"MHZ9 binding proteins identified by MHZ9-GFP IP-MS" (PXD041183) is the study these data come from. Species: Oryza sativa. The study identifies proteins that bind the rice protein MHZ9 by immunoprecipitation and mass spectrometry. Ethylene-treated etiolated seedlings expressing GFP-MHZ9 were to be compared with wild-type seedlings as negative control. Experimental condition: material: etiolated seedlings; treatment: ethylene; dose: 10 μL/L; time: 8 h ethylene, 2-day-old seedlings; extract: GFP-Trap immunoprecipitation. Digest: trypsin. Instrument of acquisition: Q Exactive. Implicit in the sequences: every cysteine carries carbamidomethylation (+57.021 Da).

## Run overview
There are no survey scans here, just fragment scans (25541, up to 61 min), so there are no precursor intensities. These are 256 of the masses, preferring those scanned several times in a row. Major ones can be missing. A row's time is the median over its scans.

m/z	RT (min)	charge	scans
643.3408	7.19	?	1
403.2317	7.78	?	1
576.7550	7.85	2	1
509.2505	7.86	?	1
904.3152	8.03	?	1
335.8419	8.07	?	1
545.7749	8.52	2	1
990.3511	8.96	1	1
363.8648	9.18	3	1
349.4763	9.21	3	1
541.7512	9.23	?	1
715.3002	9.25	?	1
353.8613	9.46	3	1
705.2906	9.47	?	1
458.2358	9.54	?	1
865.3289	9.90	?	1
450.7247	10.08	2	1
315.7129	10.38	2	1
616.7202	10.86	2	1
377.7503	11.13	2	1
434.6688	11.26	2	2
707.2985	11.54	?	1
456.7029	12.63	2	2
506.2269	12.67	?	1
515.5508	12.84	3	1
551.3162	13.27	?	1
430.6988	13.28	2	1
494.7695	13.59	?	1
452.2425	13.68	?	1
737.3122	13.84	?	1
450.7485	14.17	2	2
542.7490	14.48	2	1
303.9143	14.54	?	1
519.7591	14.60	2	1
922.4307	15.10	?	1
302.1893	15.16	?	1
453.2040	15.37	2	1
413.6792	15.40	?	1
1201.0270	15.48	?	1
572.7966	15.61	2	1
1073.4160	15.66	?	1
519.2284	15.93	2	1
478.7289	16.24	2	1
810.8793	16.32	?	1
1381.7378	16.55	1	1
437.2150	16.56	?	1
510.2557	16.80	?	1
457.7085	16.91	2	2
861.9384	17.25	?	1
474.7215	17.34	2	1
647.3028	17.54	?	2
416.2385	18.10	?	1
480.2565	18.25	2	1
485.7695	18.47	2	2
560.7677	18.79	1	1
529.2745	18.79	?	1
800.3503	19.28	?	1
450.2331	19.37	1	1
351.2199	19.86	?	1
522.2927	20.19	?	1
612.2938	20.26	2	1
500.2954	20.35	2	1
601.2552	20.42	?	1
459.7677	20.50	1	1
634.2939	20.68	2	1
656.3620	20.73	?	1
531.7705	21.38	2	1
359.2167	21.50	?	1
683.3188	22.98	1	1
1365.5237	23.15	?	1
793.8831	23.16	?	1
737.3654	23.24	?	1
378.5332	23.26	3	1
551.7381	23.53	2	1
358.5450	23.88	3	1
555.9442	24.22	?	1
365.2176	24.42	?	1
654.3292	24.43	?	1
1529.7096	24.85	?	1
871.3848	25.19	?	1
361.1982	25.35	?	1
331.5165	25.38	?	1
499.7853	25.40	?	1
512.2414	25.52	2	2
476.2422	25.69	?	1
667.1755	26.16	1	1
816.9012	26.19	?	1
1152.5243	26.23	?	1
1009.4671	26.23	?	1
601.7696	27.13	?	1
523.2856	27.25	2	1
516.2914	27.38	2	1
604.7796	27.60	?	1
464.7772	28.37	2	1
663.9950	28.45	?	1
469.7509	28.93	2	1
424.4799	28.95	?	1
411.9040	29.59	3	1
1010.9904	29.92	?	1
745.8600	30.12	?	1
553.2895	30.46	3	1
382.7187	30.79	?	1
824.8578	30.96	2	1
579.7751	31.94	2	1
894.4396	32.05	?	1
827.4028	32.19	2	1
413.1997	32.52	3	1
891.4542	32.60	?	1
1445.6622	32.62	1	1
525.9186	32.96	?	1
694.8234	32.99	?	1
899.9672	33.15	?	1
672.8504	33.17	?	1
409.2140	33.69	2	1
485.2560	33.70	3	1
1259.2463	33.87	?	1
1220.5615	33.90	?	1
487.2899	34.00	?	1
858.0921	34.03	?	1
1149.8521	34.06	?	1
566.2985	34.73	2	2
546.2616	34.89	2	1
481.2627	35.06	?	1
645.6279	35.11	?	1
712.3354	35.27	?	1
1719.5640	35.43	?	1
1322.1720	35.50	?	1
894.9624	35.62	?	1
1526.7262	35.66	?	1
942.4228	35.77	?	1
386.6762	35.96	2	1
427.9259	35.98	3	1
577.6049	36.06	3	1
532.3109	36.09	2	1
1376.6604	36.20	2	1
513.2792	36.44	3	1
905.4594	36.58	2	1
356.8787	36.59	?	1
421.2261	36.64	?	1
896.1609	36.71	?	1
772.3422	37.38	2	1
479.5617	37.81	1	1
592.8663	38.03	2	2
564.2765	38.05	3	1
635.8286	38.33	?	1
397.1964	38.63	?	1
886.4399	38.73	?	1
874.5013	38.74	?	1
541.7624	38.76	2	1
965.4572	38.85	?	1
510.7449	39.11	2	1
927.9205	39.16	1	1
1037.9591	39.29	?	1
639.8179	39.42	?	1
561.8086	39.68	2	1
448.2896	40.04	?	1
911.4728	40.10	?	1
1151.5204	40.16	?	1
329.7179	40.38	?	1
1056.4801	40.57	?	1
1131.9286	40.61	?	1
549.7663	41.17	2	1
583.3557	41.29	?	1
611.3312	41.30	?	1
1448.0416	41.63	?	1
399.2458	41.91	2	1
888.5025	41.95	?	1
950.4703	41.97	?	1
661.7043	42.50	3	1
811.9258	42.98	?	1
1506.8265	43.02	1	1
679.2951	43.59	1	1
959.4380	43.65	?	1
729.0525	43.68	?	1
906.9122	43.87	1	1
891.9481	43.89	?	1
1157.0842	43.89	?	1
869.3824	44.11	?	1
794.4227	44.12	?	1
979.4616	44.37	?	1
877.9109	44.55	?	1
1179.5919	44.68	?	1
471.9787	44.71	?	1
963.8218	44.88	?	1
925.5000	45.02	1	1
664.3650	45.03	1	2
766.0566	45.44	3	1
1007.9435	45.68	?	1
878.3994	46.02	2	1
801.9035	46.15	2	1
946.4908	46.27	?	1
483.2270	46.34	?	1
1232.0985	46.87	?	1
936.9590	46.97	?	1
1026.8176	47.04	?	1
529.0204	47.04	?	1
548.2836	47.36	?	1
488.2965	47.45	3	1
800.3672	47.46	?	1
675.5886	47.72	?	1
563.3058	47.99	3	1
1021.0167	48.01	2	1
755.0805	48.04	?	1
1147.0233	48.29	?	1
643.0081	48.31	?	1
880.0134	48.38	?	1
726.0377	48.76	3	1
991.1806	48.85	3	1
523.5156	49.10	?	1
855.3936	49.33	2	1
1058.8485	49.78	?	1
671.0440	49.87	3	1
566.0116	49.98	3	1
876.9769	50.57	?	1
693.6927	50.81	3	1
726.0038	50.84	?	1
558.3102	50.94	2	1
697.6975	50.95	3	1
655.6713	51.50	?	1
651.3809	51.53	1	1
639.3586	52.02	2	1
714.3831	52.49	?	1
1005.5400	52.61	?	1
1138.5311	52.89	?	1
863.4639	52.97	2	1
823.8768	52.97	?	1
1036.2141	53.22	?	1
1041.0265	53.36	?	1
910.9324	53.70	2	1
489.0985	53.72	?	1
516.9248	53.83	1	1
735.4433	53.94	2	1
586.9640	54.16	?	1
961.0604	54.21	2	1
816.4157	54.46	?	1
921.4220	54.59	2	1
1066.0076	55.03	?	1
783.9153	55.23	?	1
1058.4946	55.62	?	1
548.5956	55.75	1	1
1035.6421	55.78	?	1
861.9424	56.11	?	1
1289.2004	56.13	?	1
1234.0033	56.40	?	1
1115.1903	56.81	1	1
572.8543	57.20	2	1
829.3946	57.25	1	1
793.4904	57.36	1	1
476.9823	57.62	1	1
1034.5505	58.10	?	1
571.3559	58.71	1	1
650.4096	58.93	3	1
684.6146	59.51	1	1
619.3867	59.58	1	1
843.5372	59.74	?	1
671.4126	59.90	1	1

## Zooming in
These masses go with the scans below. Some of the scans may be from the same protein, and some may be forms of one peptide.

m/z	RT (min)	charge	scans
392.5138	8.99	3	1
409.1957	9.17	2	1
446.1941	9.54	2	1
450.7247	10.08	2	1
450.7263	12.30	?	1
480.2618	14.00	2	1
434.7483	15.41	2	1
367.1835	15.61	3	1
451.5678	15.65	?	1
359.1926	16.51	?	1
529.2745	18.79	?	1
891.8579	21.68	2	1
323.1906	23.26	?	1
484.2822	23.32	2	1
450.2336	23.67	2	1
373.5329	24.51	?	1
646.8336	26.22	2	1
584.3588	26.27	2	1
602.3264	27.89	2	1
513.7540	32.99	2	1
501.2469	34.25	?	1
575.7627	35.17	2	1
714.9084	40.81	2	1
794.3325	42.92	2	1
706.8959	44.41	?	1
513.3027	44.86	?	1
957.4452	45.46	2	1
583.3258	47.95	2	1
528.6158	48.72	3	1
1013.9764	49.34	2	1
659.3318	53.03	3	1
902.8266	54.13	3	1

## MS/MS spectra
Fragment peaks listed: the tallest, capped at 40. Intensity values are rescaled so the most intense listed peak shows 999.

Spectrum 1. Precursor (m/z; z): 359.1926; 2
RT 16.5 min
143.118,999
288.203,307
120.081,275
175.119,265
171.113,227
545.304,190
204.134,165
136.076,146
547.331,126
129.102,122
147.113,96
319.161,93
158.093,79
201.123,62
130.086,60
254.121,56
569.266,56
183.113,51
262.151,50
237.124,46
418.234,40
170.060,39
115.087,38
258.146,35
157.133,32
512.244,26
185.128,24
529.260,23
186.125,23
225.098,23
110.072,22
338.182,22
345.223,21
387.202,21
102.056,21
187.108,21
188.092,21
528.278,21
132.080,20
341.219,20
Interpreted peaks: y1 +K at 147.113, y2 +G at 204.134, y3 +D at 319.161, y4 +V at 418.234, b2 +GI at 171.113, y1-H2O at 129.102, y1-NH3 at 130.086, y2-H2O at 186.125, y2-NH3 at 187.108, y5-H2O at 529.260, a2 at 143.118, E immonium at 102.056
Candidate peptides:
  GIEVDGK - 98%
Protein: Dihydrolipoyl dehydrogenase (OsJ_17184, B9FMK1)

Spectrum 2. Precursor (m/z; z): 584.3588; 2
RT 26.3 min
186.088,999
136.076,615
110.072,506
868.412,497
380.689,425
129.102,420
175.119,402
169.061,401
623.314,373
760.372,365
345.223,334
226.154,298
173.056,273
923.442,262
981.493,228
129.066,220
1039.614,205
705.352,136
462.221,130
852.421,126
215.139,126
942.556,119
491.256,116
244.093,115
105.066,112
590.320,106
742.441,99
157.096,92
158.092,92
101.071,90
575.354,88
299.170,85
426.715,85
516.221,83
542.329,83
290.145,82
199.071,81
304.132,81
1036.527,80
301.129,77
Interpreted peaks: y5 at 542.329, y7 +TV at 742.441, y9 +SI at 942.556, y10 +P at 1039.614, b2 +KP at 226.154, y1-H2O at 129.102, p-H2O++ at 575.354, Q immonium at 101.071
Candidate peptides:
  KPSITVIQGPK - 65%
Protein: Clathrin light chain 1 (Os04g0679100, Q7XKE9), if the peptide is right

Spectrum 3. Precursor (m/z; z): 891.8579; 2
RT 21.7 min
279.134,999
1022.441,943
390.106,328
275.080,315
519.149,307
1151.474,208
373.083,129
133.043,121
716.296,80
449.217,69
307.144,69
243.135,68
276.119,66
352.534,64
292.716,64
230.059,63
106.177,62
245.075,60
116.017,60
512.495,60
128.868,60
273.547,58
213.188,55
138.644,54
Interpreted peaks: y2 +CK at 307.144, y4 +AA at 449.217, y9 at 1022.441, y10 +E at 1151.474, b2 +CN at 275.080, b3 +D at 390.106, b4 +E at 519.149, b3-NH3 at 373.083, a1 at 133.043, internal EL at 243.135, internal DE at 245.075
Candidate peptides:
  CNDELEPSQCTAACK - 99%
Protein: Bowman-Birk type bran trypsin inhibitor (RBBI3.3, Q0JR25)

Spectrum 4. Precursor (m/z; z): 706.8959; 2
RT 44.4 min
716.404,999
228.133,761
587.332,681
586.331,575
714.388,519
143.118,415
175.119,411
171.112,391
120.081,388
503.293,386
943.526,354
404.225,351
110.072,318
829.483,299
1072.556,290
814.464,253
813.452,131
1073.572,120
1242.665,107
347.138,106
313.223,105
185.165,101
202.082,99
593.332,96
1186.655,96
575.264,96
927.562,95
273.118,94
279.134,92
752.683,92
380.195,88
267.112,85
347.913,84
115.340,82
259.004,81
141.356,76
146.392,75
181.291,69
Interpreted peaks: y1 +R at 175.119, y3 +TQ at 404.225, y4 +V at 503.293, y6 +NV at 716.404, y7 +I at 829.483, y8 +N at 943.526, y10++ +LE at 593.332, b2 +GL at 171.112, b3 +G at 228.133, a2 at 143.118
Candidate peptides:
  GLGLENINVVTQR - 99%
Protein: Dihydrolipoyl dehydrogenase (OsJ_17184, B9FMK1)

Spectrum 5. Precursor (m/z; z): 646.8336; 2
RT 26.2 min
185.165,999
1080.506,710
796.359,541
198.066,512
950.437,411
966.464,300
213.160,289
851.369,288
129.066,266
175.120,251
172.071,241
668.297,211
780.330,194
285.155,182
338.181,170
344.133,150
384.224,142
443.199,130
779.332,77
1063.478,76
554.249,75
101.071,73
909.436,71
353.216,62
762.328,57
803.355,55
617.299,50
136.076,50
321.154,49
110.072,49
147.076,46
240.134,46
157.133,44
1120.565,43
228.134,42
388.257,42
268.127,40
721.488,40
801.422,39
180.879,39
Interpreted peaks: y1 +R at 175.120, y2 +Y at 338.181, y4 +SE at 554.249, y5 +N at 668.297, y6 +Q at 796.359, y7 +I at 909.436, y8 +G at 966.464, y9 +N at 1080.506, b2 +VI at 213.160, b4 +NG at 384.224, y2-NH3 at 321.154, y6-NH3 at 779.332, y9-NH3 at 1063.478, a2 at 185.165, internal NG at 172.071, internal IN at 228.134, internal ING at 285.155, Q immonium at 101.071, Y immonium at 136.076
Candidate peptides:
  VINGIQNSEYR - 99%
Protein: Dihydrolipoyl dehydrogenase (OsJ_17184, B9FMK1)

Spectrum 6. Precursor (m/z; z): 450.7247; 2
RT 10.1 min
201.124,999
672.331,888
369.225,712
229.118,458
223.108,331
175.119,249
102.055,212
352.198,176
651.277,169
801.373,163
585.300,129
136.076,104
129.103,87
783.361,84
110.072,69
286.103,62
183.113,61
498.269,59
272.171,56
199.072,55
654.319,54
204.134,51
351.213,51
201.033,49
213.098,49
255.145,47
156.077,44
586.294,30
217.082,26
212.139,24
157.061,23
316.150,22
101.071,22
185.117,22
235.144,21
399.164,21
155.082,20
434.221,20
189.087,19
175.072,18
Interpreted peaks: y1 +R at 175.119, y2 +P at 272.171, y3 +P at 369.225, y4 +E at 498.269, y5 +S at 585.300, y6 +S at 672.331, y7 +E at 801.373, b2 +VE at 229.118, b3 +S at 316.150, y2-NH3 at 255.145, y3-H2O at 351.213, y3-NH3 at 352.198, y6-H2O at 654.319, y7-H2O at 783.361, a2 at 201.124, internal SS-H2O at 157.061, internal SS at 175.072, internal ES-CO at 189.087, internal ES-H2O at 199.072, internal ES at 217.082, E immonium at 102.055
Candidate peptides:
  VESSEPPR - 99%
Protein: Bowman-Birk type bran trypsin inhibitor (RBBI3.3, Q0JR25)

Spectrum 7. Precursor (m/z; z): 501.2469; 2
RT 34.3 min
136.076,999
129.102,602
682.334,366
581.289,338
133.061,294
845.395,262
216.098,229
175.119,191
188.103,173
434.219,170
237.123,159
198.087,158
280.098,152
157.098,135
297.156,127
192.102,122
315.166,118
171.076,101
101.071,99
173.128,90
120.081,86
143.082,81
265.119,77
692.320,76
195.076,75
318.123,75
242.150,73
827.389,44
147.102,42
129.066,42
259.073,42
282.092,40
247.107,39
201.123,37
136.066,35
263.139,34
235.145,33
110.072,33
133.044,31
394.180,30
Interpreted peaks: y1 +R at 175.119, y3 +VC at 434.219, y4 +F at 581.289, y5 +T at 682.334, y6 +Y at 845.395, b2 +GV at 157.098, b7 at 827.389, y2-NH3 at 318.123, a2 at 129.102, internal VY-CO at 235.145, internal YT-CO at 237.123, internal YT-H2O at 247.107, internal VY at 263.139, internal YT at 265.119, F immonium at 120.081, C(cam) immonium at 133.044, Y immonium at 136.076
Candidate peptides:
  GVYTFVCR - 99%
Protein: Large ribosomal subunit protein P3 (Os06g0701400, P56724)

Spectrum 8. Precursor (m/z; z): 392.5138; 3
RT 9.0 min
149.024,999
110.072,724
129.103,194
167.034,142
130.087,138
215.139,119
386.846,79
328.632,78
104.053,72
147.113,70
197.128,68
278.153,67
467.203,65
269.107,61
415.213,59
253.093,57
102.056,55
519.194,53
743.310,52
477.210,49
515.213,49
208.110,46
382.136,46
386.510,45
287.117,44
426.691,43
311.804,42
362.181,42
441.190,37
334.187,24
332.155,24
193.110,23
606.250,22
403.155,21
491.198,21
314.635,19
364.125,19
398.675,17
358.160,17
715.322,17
Interpreted peaks: y1 +K at 147.113, y2 +M at 278.153, y3 +H at 415.213, y3++ at 208.110, y6++ +DEH at 398.675, y7++ +H at 467.203, y7+++ at 311.804, b8++ at 515.213, y1-H2O at 129.103, y1-NH3 at 130.087, y5-H2O++ at 332.155, b3-H2O at 362.181, b4-H2O at 477.210, b5-H2O at 606.250, b6-H2O at 743.310, a1 at 102.056, a2 at 215.139, p-H2O+++ at 386.510, internal HD at 253.093, internal HM at 269.107, internal HDE-H2O at 364.125, internal HDE at 382.136, internal HDEH at 519.194, M immonium at 104.053, H immonium at 110.072
Candidate peptides:
  ELHDEHHMK - 99%
Protein: Dihydrolipoyl dehydrogenase (OsJ_17184, B9FMK1)

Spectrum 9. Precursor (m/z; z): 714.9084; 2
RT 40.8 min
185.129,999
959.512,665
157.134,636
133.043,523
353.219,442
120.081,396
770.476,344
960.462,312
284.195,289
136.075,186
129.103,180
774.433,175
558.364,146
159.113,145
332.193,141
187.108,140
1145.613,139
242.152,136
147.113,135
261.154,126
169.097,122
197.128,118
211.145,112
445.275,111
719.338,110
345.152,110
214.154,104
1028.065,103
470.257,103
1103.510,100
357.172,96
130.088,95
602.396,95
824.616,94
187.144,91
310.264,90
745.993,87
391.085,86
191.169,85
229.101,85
Interpreted peaks: y1 +K at 147.113, y2 +N at 261.154, y3 +A at 332.193, y4 +L at 445.275, y5 +L at 558.364, y7 +TD at 774.433, y9 +GQ at 959.512, y11 +SV at 1145.613, b2 +AI at 185.129, b3 +V at 284.195, y1-H2O at 129.103, y1-NH3 at 130.088, b4-H2O at 353.219, a2 at 157.134, internal VS-CO at 159.113, internal VS-H2O at 169.097, internal VS at 187.108
Candidate peptides:
  AIVSVGQTDLLANK - 99%
Protein: Acylamino-acid-releasing enzyme 1 (Os10g0415600, Q0IXP9)

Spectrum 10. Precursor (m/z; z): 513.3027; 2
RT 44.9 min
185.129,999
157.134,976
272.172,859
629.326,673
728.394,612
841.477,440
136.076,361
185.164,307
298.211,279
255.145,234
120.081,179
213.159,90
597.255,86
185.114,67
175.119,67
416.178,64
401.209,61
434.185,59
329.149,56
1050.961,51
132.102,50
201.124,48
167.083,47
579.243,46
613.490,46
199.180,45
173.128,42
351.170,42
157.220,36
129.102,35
Interpreted peaks: y1 +R at 175.119, y2 +P at 272.172, y3 +E at 401.209, y5 +DL at 629.326, y6 +V at 728.394, y7 +L at 841.477, b2 +AL at 185.129, b3 +L at 298.211, y2-NH3 at 255.145, a2 at 157.134, internal LV-CO at 185.164, internal LV at 213.159
Candidate peptides:
  ALLVDLEPR - 99%
Protein: Dihydrolipoyl dehydrogenase (OsJ_17184, B9FMK1)

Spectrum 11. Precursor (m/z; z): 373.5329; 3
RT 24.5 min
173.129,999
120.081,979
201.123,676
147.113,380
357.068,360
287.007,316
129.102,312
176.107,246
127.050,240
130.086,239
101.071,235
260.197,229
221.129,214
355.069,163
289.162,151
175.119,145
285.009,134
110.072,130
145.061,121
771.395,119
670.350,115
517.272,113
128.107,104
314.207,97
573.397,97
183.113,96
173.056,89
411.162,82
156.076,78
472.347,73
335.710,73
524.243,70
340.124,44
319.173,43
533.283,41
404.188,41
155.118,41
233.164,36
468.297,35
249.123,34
Interpreted peaks: y1 +K at 147.113, y2 +L at 260.197, y4 +HA at 468.297, y6 +SD at 670.350, y7 +T at 771.395, b2 +TV at 201.123, y1-H2O at 129.102, y1-NH3 at 130.086, y3-NH3 at 314.207, b2-H2O at 183.113, a2 at 173.129, internal FT-CO at 221.129, internal FT at 249.123, internal SDH at 340.124, internal SDHA at 411.162, H immonium at 110.072, F immonium at 120.081
Candidate peptides:
  TVFTSDHALK - 99%
Protein: Dihydrolipoyl dehydrogenase (OsJ_17184, B9FMK1)

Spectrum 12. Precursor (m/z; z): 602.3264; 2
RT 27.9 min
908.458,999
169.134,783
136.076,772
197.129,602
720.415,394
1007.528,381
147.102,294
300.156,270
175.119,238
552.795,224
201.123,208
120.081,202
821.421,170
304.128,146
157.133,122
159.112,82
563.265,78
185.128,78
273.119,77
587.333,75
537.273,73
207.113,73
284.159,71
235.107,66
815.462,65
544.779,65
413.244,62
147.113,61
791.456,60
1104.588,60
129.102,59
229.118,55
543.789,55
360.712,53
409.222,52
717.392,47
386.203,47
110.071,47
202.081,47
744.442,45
Interpreted peaks: y1 +R at 175.119, y3 +YA at 409.222, y4 +Q at 537.273, y7 +NGL at 821.421, y8 +S at 908.458, y9 +V at 1007.528, y10 +P at 1104.588, y10++ at 552.795, b2 +VP at 197.129, y10-H2O++ at 543.789, a2 at 169.134, internal SN at 202.081, internal YA-CO at 207.113, internal YA at 235.107, internal PVS at 284.159, Y immonium at 136.076
Candidate peptides:
  VPVSNGLQYAR - 99%
Protein: Acylamino-acid-releasing enzyme 1 (Os10g0415600, Q0IXP9)

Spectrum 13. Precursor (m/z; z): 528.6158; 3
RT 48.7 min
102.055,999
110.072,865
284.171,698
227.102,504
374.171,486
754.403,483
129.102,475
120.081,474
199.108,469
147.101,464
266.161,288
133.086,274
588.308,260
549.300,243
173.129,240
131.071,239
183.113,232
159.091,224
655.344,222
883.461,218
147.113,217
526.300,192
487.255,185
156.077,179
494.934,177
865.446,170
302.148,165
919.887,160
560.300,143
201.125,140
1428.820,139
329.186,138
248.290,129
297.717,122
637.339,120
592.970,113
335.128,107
Interpreted peaks: y1 +K at 147.113, y2 +H at 284.171, y4 +EL at 526.300, y5 +E at 655.344, y6 +V at 754.403, y7 +E at 883.461, y12+++ at 494.934, b2 +TP at 199.108, b5 +EFL at 588.308, y1-H2O at 129.102, y2-H2O at 266.161, y5-H2O at 637.339, y7-H2O at 865.446, internal PE at 227.102, internal PEF at 374.171, internal PEFL at 487.255, E immonium at 102.055, H immonium at 110.072, F immonium at 120.081
Candidate peptides:
  TPEFLLEVEELHK - 99%
Protein: ATP-dependent Clp protease proteolytic subunit (clpP, P0C314)

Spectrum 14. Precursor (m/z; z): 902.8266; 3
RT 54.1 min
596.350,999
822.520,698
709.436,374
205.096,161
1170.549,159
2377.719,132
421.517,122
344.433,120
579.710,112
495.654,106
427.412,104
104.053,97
Interpreted peaks: y6 at 596.350, y7 +I at 709.436, y8 +I at 822.520, b2 +GF at 205.096, M immonium at 104.053
Candidate peptides:
  GFLGQPQLENALTGMDLVIIPAGVPR - 60%
Protein: Malate dehydrogenase, glyoxysomal (Os12g0632700, Q42972), if the peptide is right

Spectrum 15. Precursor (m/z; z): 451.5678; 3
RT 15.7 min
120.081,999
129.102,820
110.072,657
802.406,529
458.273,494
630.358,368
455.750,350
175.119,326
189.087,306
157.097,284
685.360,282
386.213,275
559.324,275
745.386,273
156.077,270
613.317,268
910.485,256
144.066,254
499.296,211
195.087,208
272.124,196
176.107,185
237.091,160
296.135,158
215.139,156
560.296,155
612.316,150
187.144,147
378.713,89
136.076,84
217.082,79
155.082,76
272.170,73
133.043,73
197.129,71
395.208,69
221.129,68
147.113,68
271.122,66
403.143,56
Interpreted peaks: y1 +R at 175.119, y2 +P at 272.170, y4 +CK at 560.296, y6++ +PV at 378.713, y8 +PG at 910.485, y8++ at 455.750, a2 at 221.129, internal TGH at 296.135, H immonium at 110.072, F immonium at 120.081, C(cam) immonium at 133.043
Candidate peptides:
  FTGHPGPVCKPR - 85%
Protein: Bowman-Birk type bran trypsin inhibitor (RBBI3.3, Q0JR25)

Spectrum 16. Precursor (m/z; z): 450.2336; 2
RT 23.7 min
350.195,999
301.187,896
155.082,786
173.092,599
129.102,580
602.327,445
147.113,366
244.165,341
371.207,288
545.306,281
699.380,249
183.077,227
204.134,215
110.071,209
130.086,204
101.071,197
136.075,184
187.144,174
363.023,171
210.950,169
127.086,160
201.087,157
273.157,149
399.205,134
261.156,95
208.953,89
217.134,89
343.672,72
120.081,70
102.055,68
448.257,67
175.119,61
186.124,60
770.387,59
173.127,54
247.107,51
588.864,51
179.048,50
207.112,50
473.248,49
Interpreted peaks: y1 +K at 147.113, y2 +G at 204.134, y3 +P at 301.187, y4 +F at 448.257, y5 +P at 545.306, y5++ at 273.157, y6 +G at 602.327, y7 +P at 699.380, y7++ at 350.195, b2 +EA at 201.087, y1-H2O at 129.102, y1-NH3 at 130.086, y2-H2O at 186.124, b2-H2O at 183.077, a1 at 102.055, a2 at 173.092, internal PG-CO at 127.086, internal PG at 155.082, internal PGPF at 399.205, F immonium at 120.081
Candidate peptides:
  EAPGPFPGK - 99%
Protein: Bowman-Birk type bran trypsin inhibitor (RBBI3.3, Q0JR25)

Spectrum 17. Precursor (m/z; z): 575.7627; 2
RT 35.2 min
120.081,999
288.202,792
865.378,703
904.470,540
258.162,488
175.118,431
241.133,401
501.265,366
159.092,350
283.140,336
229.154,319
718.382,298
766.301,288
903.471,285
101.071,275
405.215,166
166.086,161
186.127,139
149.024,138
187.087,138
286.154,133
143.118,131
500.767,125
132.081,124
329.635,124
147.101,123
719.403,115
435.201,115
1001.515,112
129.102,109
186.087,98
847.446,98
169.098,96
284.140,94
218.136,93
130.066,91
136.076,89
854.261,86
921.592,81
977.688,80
Interpreted peaks: y1 +R at 175.118, y3 +ME at 435.201, y6 +SED at 766.301, y7 +V at 865.378, b2 +WV at 286.154, a2 at 258.162, W immonium at 159.092
Candidate peptides:
  WVVSEDMER - 98%
Protein: ATP-dependent Clp protease proteolytic subunit (clpP, P0C314)

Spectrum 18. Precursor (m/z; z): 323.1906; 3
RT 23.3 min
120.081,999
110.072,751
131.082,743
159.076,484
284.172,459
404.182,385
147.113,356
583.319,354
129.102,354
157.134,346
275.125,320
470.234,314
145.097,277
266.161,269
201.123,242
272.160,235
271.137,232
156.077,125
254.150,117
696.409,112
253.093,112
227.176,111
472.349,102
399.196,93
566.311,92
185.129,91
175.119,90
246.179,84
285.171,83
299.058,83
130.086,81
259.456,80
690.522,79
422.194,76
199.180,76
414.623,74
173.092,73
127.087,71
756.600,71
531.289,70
Interpreted peaks: y1 +K at 147.113, y2 +H at 284.172, y3 +D at 399.196, y4 +A at 470.234, y5 +L at 583.319, y6 +I at 696.409, b2 +IS at 201.123, b3 +A at 272.160, y1-H2O at 129.102, y1-NH3 at 130.086, y2-H2O at 266.161, b3-H2O at 254.150, H immonium at 110.072
Candidate peptides:
  ISAILADHK - 99%
Protein: Acylamino-acid-releasing enzyme 1 (Os10g0415600, Q0IXP9)

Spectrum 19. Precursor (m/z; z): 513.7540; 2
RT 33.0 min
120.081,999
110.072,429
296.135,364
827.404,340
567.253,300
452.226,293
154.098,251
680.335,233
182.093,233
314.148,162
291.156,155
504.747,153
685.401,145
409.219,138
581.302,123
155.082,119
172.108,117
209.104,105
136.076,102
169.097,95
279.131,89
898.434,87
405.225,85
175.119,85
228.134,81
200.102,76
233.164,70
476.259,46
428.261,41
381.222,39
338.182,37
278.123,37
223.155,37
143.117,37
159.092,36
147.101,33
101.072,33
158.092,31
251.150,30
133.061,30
Interpreted peaks: y1 +R at 175.119, y2 +Y at 338.182, y3 +N at 452.226, y4 +D at 567.253, y5 +L at 680.335, y6 +F at 827.404, y7 +A at 898.434, b2 +QA at 200.102, y1-NH3 at 158.092, b2-H2O at 182.093, a1 at 101.072, a2 at 172.108, p-H2O++ at 504.747, F immonium at 120.081, Y immonium at 136.076
Candidate peptides:
  QAFLDNYR - 99%
Protein: Dihydrolipoyl dehydrogenase (OsJ_17184, B9FMK1)

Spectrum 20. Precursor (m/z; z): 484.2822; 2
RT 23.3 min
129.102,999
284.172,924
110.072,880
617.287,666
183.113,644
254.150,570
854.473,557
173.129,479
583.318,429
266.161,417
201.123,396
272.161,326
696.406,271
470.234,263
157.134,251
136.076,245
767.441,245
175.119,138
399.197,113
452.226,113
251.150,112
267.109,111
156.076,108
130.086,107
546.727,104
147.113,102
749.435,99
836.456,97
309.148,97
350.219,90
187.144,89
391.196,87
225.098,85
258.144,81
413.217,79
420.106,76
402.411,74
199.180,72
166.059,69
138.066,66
The same neutral mass as scan 18, at another charge and at about the same time. Shared peaks include scan 18's b2, b3, y1, y2, y3, y4, y5 and y6.
Interpreted peaks: y1 +K at 147.113, y2 +H at 284.172, y3 +D at 399.197, y4 +A at 470.234, y5 +L at 583.318, y6 +I at 696.406, y7 +A at 767.441, y8 +S at 854.473, b2 +IS at 201.123, b3 +A at 272.161, y1-H2O at 129.102, y1-NH3 at 130.086, y2-H2O at 266.161, y4-H2O at 452.226, y7-H2O at 749.435, y8-H2O at 836.456, b2-H2O at 183.113, b3-H2O at 254.150, a2 at 173.129, H immonium at 110.072
Candidate peptides:
  ISAILADHK - 99%
Protein: Acylamino-acid-releasing enzyme 1 (Os10g0415600, Q0IXP9)

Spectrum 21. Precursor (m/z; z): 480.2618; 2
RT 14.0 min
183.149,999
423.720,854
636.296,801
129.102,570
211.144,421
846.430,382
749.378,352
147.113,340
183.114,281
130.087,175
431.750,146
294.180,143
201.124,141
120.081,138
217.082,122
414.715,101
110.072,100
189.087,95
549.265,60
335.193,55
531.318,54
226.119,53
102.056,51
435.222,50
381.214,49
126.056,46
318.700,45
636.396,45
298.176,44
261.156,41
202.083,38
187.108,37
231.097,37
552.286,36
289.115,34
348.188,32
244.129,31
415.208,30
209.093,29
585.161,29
Interpreted peaks: y1 +K at 147.113, y2 +N at 261.156, y3 +S at 348.188, y4 +S at 435.222, y5 +N at 549.265, y6 +S at 636.296, y7 +I at 749.378, y8 +P at 846.430, y8++ at 423.720, b2 +IP at 211.144, y1-H2O at 129.102, y1-NH3 at 130.087, y2-NH3 at 244.129, y8-H2O++ at 414.715, y8-NH3++ at 415.208, a2 at 183.149, internal IS-H2O at 183.114, internal IS at 201.124, internal SN at 202.083, internal SNS at 289.115, internal PIS at 298.176
Candidate peptides:
  IPISNSSNK - 99%
Protein: Acylamino-acid-releasing enzyme 1 (Os10g0415600, Q0IXP9)

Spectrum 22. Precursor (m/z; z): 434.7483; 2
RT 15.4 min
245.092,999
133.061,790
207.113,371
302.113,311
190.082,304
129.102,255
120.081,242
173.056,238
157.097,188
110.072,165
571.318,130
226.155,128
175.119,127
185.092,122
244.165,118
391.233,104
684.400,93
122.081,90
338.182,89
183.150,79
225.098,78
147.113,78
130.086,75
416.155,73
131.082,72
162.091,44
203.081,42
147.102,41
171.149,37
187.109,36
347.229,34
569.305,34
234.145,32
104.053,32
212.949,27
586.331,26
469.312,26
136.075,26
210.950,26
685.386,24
Interpreted peaks: y1 +K at 147.113, y2 +S at 234.145, y3 +I at 347.229, y5 +SH at 571.318, y6 +I at 684.400, y7++ +P at 391.233, b2 +SP at 185.092, y1-H2O at 129.102, y1-NH3 at 130.086, a2 at 157.097, H immonium at 110.072
Candidate peptides:
  SPISHISK - 90%
Protein: Acylamino-acid-releasing enzyme 1 (Os10g0415600, Q0IXP9)

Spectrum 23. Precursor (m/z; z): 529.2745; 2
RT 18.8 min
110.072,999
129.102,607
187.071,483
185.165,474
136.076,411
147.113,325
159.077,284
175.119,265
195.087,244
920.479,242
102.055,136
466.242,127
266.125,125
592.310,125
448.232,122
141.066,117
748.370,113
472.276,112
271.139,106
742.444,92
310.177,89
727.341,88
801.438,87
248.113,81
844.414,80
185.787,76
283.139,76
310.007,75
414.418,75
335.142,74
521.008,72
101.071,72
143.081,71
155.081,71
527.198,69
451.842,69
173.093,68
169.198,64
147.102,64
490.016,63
Interpreted peaks: y1 +K at 147.113, y2 +Y at 310.177, y5 +PAN at 592.310, y9 at 920.479, b2 +HG at 195.087, b3 +A at 266.125, b5 +SL at 466.242, b8 +PAN at 748.370, y1-H2O at 129.102, b3-H2O at 248.113, b4-H2O at 335.142, b5-H2O at 448.232, internal AS-H2O at 141.066, internal AS at 159.077, internal PAN at 283.139, H immonium at 110.072, Y immonium at 136.076
Candidate peptides:
  HGASLPANYK - 99%
Protein: Os04g0253000 protein (Os04g0253000, Q0JEK3)

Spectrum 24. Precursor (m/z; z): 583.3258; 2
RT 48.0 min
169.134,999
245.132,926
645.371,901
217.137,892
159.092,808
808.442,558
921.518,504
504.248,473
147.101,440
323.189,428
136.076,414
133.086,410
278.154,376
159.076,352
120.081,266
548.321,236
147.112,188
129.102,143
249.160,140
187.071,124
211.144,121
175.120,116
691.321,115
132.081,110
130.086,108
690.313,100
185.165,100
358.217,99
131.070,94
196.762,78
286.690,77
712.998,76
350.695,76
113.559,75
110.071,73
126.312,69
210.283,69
Interpreted peaks: y1 +R at 175.120, y4 +PLY at 548.321, y5 +P at 645.371, y5++ at 323.189, y6 +Y at 808.442, y7 +I at 921.518, b2 +LM at 245.132, b3 +I at 358.217, a2 at 217.137, internal PL at 211.144, Y immonium at 136.076
Candidate peptides:
  LMIYPPLYR - 99%
Protein: Bowman-Birk type bran trypsin inhibitor (RBBI3.3, Q0JR25)

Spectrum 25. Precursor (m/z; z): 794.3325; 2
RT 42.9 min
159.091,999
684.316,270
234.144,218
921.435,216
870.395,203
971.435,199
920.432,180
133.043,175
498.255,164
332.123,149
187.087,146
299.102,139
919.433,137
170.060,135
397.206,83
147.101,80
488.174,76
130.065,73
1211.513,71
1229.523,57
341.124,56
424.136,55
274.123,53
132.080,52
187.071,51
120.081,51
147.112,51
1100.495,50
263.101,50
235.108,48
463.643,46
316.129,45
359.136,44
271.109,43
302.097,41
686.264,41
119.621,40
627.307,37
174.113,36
Interpreted peaks: y1 +K at 147.112, y2 +S at 234.144, y3 +Y at 397.206, y4 +T at 498.255, y6 +GE at 684.316, y7 +W at 870.395, y8 +T at 971.435, y9 +E at 1100.495, y10 +E at 1229.523, b3 +GDW at 359.136, b4 +E at 488.174, y10-H2O at 1211.513, b3-H2O at 341.124, internal GE at 187.071, internal WE at 316.129, W immonium at 159.091
Candidate peptides:
  GDWEETWGETYSK - 99%
Protein: Acylamino-acid-releasing enzyme 1 (Os10g0415600, Q0IXP9)

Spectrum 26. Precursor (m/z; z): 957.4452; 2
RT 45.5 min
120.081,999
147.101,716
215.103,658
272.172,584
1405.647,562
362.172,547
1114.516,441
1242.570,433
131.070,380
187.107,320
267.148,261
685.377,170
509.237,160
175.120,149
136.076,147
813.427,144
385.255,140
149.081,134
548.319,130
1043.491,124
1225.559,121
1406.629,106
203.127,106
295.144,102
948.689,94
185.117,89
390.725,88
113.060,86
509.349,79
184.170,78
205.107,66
Interpreted peaks: y1 +R at 175.120, y2 +P at 272.172, y3 +I at 385.255, y4 +Y at 548.319, y5 +H at 685.377, y6 +Q at 813.427, y8 +DD at 1043.491, y9 +A at 1114.516, y10 +Q at 1242.570, y11 +Y at 1405.647, b2 +DV at 215.103, b3 +F at 362.172, b4 +F at 509.237, y10-NH3 at 1225.559, a2 at 187.107, internal FF-CO at 267.148, internal FF at 295.144, F immonium at 120.081, Y immonium at 136.076
Candidate peptides:
  DVFFYQADDQHYIPR - 99%
Protein: Dihydrolipoyl dehydrogenase (OsJ_17184, B9FMK1)

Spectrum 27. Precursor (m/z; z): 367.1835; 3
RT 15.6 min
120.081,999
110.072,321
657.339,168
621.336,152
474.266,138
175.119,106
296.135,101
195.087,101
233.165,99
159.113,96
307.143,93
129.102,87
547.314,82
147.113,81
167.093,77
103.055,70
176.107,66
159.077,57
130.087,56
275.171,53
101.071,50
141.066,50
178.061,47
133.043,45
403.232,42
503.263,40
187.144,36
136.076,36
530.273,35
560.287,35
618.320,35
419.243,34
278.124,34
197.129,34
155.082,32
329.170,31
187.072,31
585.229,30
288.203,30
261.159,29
Relative to scan 15, the neutral mass is about 253.15 Da lighter. Shifted by that mass, divided by the ion's charge: that scan's y4 to 307.143 (y2 here), y8 to 657.339 (y6 here), y8++ to 329.170 (y6++ here).
Interpreted peaks: y1 +K at 147.113, y2 +C at 307.143, y4 +PV at 503.263, y5 +G at 560.287, y6 +P at 657.339, y6++ at 329.170, y1-H2O at 129.102, y1-NH3 at 130.087, internal TG-H2O at 141.066, internal PG at 155.082, internal TG at 159.077, internal GH-CO at 167.093, internal GH at 195.087, internal PV at 197.129, internal TGH-H2O at 278.124, internal TGH at 296.135, H immonium at 110.072, F immonium at 120.081, C(cam) immonium at 133.043
Candidate peptides:
  FTGHPGPVCK - 99%
Protein: Bowman-Birk type bran trypsin inhibitor (RBBI3.3, Q0JR25)

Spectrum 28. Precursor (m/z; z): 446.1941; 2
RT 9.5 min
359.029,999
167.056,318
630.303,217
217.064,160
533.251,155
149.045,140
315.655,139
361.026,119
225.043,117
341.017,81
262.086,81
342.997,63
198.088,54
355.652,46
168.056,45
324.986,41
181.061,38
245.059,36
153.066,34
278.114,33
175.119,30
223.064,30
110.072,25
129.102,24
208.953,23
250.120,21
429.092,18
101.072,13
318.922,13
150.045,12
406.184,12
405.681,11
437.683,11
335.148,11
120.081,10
Interpreted peaks: y1 +R at 175.119, y2 +C at 335.148, y4 +PT at 533.251, y5 +P at 630.303, y5++ at 315.655, b2 +M[+15.9949]N at 262.086, b2-CH4SO at 198.088, b2-NH3 at 245.059, p-NH3++ at 437.683
Candidate peptides:
  M[+15.9949]NPPTCR - 65%
Protein: Bowman-Birk type bran trypsin inhibitor (RBBI3.3, Q0JR25), if the peptide is right

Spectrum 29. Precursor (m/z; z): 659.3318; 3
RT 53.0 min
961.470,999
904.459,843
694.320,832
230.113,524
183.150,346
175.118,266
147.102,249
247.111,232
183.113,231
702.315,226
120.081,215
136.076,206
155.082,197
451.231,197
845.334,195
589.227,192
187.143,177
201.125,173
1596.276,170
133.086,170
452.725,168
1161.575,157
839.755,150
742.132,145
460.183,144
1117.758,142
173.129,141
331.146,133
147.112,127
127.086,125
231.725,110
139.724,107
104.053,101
Interpreted peaks: y1 +R at 175.118, y3 +FE at 451.231, y5 +NE at 694.320, y7 +PL at 904.459, y7++ at 452.725, y8 +G at 961.470, y10 +SL at 1161.575, b3 +CGI at 331.146, b4 +E at 460.183, b5 +E at 589.227, b6 +I at 702.315, internal GP-CO at 127.086, internal GP at 155.082, internal LS-CO at 173.129, internal LS-H2O at 183.113, internal LS at 201.125, F immonium at 120.081
Candidate peptides:
  CGIEEILSLGPLNEFER - 99%
Protein: Malate dehydrogenase, glyoxysomal (Os12g0632700, Q42972)

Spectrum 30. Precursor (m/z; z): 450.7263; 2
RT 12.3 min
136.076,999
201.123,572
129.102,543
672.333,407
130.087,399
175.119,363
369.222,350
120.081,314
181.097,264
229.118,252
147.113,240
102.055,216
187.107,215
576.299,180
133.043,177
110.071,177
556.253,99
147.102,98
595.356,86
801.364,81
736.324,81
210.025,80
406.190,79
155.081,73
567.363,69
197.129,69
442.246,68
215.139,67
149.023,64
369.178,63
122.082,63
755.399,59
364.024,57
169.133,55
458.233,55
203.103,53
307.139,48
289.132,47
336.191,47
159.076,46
Same precursor as scan 6, but 2 min later. The peaks in common include that scan's b2, y1, y3, y6 and y7.
Interpreted peaks: y1 +R at 175.119, y3 +PP at 369.222, y6 +SSE at 672.333, y7 +E at 801.364, b2 +VE at 229.118, a2 at 201.123, E immonium at 102.055
Candidate peptides:
  VESSEPPR - 90%
Protein: Bowman-Birk type bran trypsin inhibitor (RBBI3.3, Q0JR25)

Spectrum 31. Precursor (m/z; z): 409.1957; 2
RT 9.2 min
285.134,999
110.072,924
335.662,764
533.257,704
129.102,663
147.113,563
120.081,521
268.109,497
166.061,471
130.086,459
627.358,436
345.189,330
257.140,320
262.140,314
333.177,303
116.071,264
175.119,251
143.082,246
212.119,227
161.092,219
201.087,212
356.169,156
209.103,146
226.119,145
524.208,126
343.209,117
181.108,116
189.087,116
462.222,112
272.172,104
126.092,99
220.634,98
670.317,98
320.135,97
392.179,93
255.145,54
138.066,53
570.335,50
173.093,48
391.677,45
Interpreted peaks: y1 +K at 147.113, y2 +D at 262.140, y3 +A at 333.177, y4 +E at 462.222, y5 +A at 533.257, y6 +H at 670.317, y6++ at 335.662, b2 +FH at 285.134, b3 +A at 356.169, y1-H2O at 129.102, y1-NH3 at 130.086, a2 at 257.140, internal AE-CO at 173.093, internal HA-CO at 181.108, internal AE at 201.087, internal HA at 209.103, H immonium at 110.072, F immonium at 120.081
Candidate peptides:
  FHAEADK - 99%
Protein: Clathrin light chain 1 (Os04g0679100, Q7XKE9)

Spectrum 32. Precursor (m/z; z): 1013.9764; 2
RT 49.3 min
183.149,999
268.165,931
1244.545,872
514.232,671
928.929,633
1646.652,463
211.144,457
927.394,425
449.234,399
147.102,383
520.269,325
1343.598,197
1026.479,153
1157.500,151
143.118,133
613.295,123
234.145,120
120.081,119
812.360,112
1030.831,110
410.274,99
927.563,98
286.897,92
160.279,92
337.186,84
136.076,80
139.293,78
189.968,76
Interpreted peaks: y2 +SK at 234.145, y4 +SQ at 449.234, y5 +A at 520.269, y8 +DEY at 927.394, y9 +V at 1026.479, y10 +M at 1157.500, y11 +S at 1244.545, y12 +V at 1343.598, y17++ at 928.929, b3 +GLP at 268.165, a2 at 143.118, internal LP-CO at 183.149, internal LP at 211.144, internal PLGMD at 514.232, Y immonium at 136.076
Candidate peptides:
  GLPLGMDVSMVDEYASQSK - 99%
Protein: Acylamino-acid-releasing enzyme 1 (Os10g0415600, Q0IXP9)

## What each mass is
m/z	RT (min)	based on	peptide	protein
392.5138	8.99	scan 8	ELHDEHHMK	Dihydrolipoyl dehydrogenase (B9FMK1)
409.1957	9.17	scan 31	FHAEADK	Os04g0679100
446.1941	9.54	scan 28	M[+15.9949]NPPTCR (uncertain)	RBBI3.3, if the peptide is right
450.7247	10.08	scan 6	VESSEPPR	RBBI3.3
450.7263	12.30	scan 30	VESSEPPR	RBBI3.3
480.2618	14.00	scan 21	IPISNSSNK	Os10g0415600
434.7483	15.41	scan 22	SPISHISK	Os10g0415600
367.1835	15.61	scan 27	FTGHPGPVCK	RBBI3.3
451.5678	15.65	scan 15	FTGHPGPVCKPR	RBBI3.3
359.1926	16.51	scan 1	GIEVDGK	Dihydrolipoyl dehydrogenase (B9FMK1)
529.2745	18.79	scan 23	HGASLPANYK	Os04g0253000 protein (Q0JEK3)
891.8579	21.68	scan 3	CNDELEPSQCTAACK	RBBI3.3
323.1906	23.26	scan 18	ISAILADHK	Os10g0415600
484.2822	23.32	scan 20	ISAILADHK	Os10g0415600
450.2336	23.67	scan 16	EAPGPFPGK	RBBI3.3
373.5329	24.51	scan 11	TVFTSDHALK	Dihydrolipoyl dehydrogenase (B9FMK1)
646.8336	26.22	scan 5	VINGIQNSEYR	Dihydrolipoyl dehydrogenase (B9FMK1)
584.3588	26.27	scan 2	KPSITVIQGPK (uncertain)	Os04g0679100, if the peptide is right
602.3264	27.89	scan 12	VPVSNGLQYAR	Os10g0415600
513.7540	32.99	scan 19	QAFLDNYR	Dihydrolipoyl dehydrogenase (B9FMK1)
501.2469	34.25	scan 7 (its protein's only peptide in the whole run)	GVYTFVCR	Os06g0701400 (rests on one peptide)
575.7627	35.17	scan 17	WVVSEDMER	clpP
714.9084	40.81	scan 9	AIVSVGQTDLLANK	Os10g0415600
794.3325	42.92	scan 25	GDWEETWGETYSK	Os10g0415600
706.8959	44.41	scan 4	GLGLENINVVTQR	Dihydrolipoyl dehydrogenase (B9FMK1)
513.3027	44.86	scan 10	ALLVDLEPR	Dihydrolipoyl dehydrogenase (B9FMK1)
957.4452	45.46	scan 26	DVFFYQADDQHYIPR	Dihydrolipoyl dehydrogenase (B9FMK1)
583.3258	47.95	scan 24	LMIYPPLYR	RBBI3.3
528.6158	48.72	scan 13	TPEFLLEVEELHK	clpP
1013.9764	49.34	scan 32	GLPLGMDVSMVDEYASQSK	Os10g0415600
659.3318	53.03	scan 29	CGIEEILSLGPLNEFER	Os12g0632700
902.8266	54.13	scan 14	GFLGQPQLENALTGMDLVIIPAGVPR (uncertain)	Os12g0632700, if the peptide is right

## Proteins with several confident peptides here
- Scans 1, 4, 5, 8, 10, 11, 19 and 26: 8 peptides of Dihydrolipoyl dehydrogenase (OsJ_17184, B9FMK1). These scans cover residues 138-146, 231-247, 362-374, 558-592 and 913-920 of its 978 residues.
- Scans 3, 6, 15, 16, 24, 27 and 30: 6 peptides of Bowman-Birk type bran trypsin inhibitor (RBBI3.3, Q0JR25). These scans cover residues 59-67, 143-157, 161-169, 226-233 and 240-251 of its 254 residues. Scan 28 may belong here too.
- Scans 9, 12, 18, 20, 21, 22, 25 and 32: 7 peptides of Acylamino-acid-releasing enzyme 1 (Os10g0415600, Q0IXP9). These scans cover residues 14-32, 59-72, 206-218, 496-504, 510-518, 698-705 and 721-731 of its 775 residues.
- Scans 13 and 17: 2 peptides of ATP-dependent Clp protease proteolytic subunit (clpP, P0C314). These scans cover residues 137-149 and 167-175 of its 216 residues.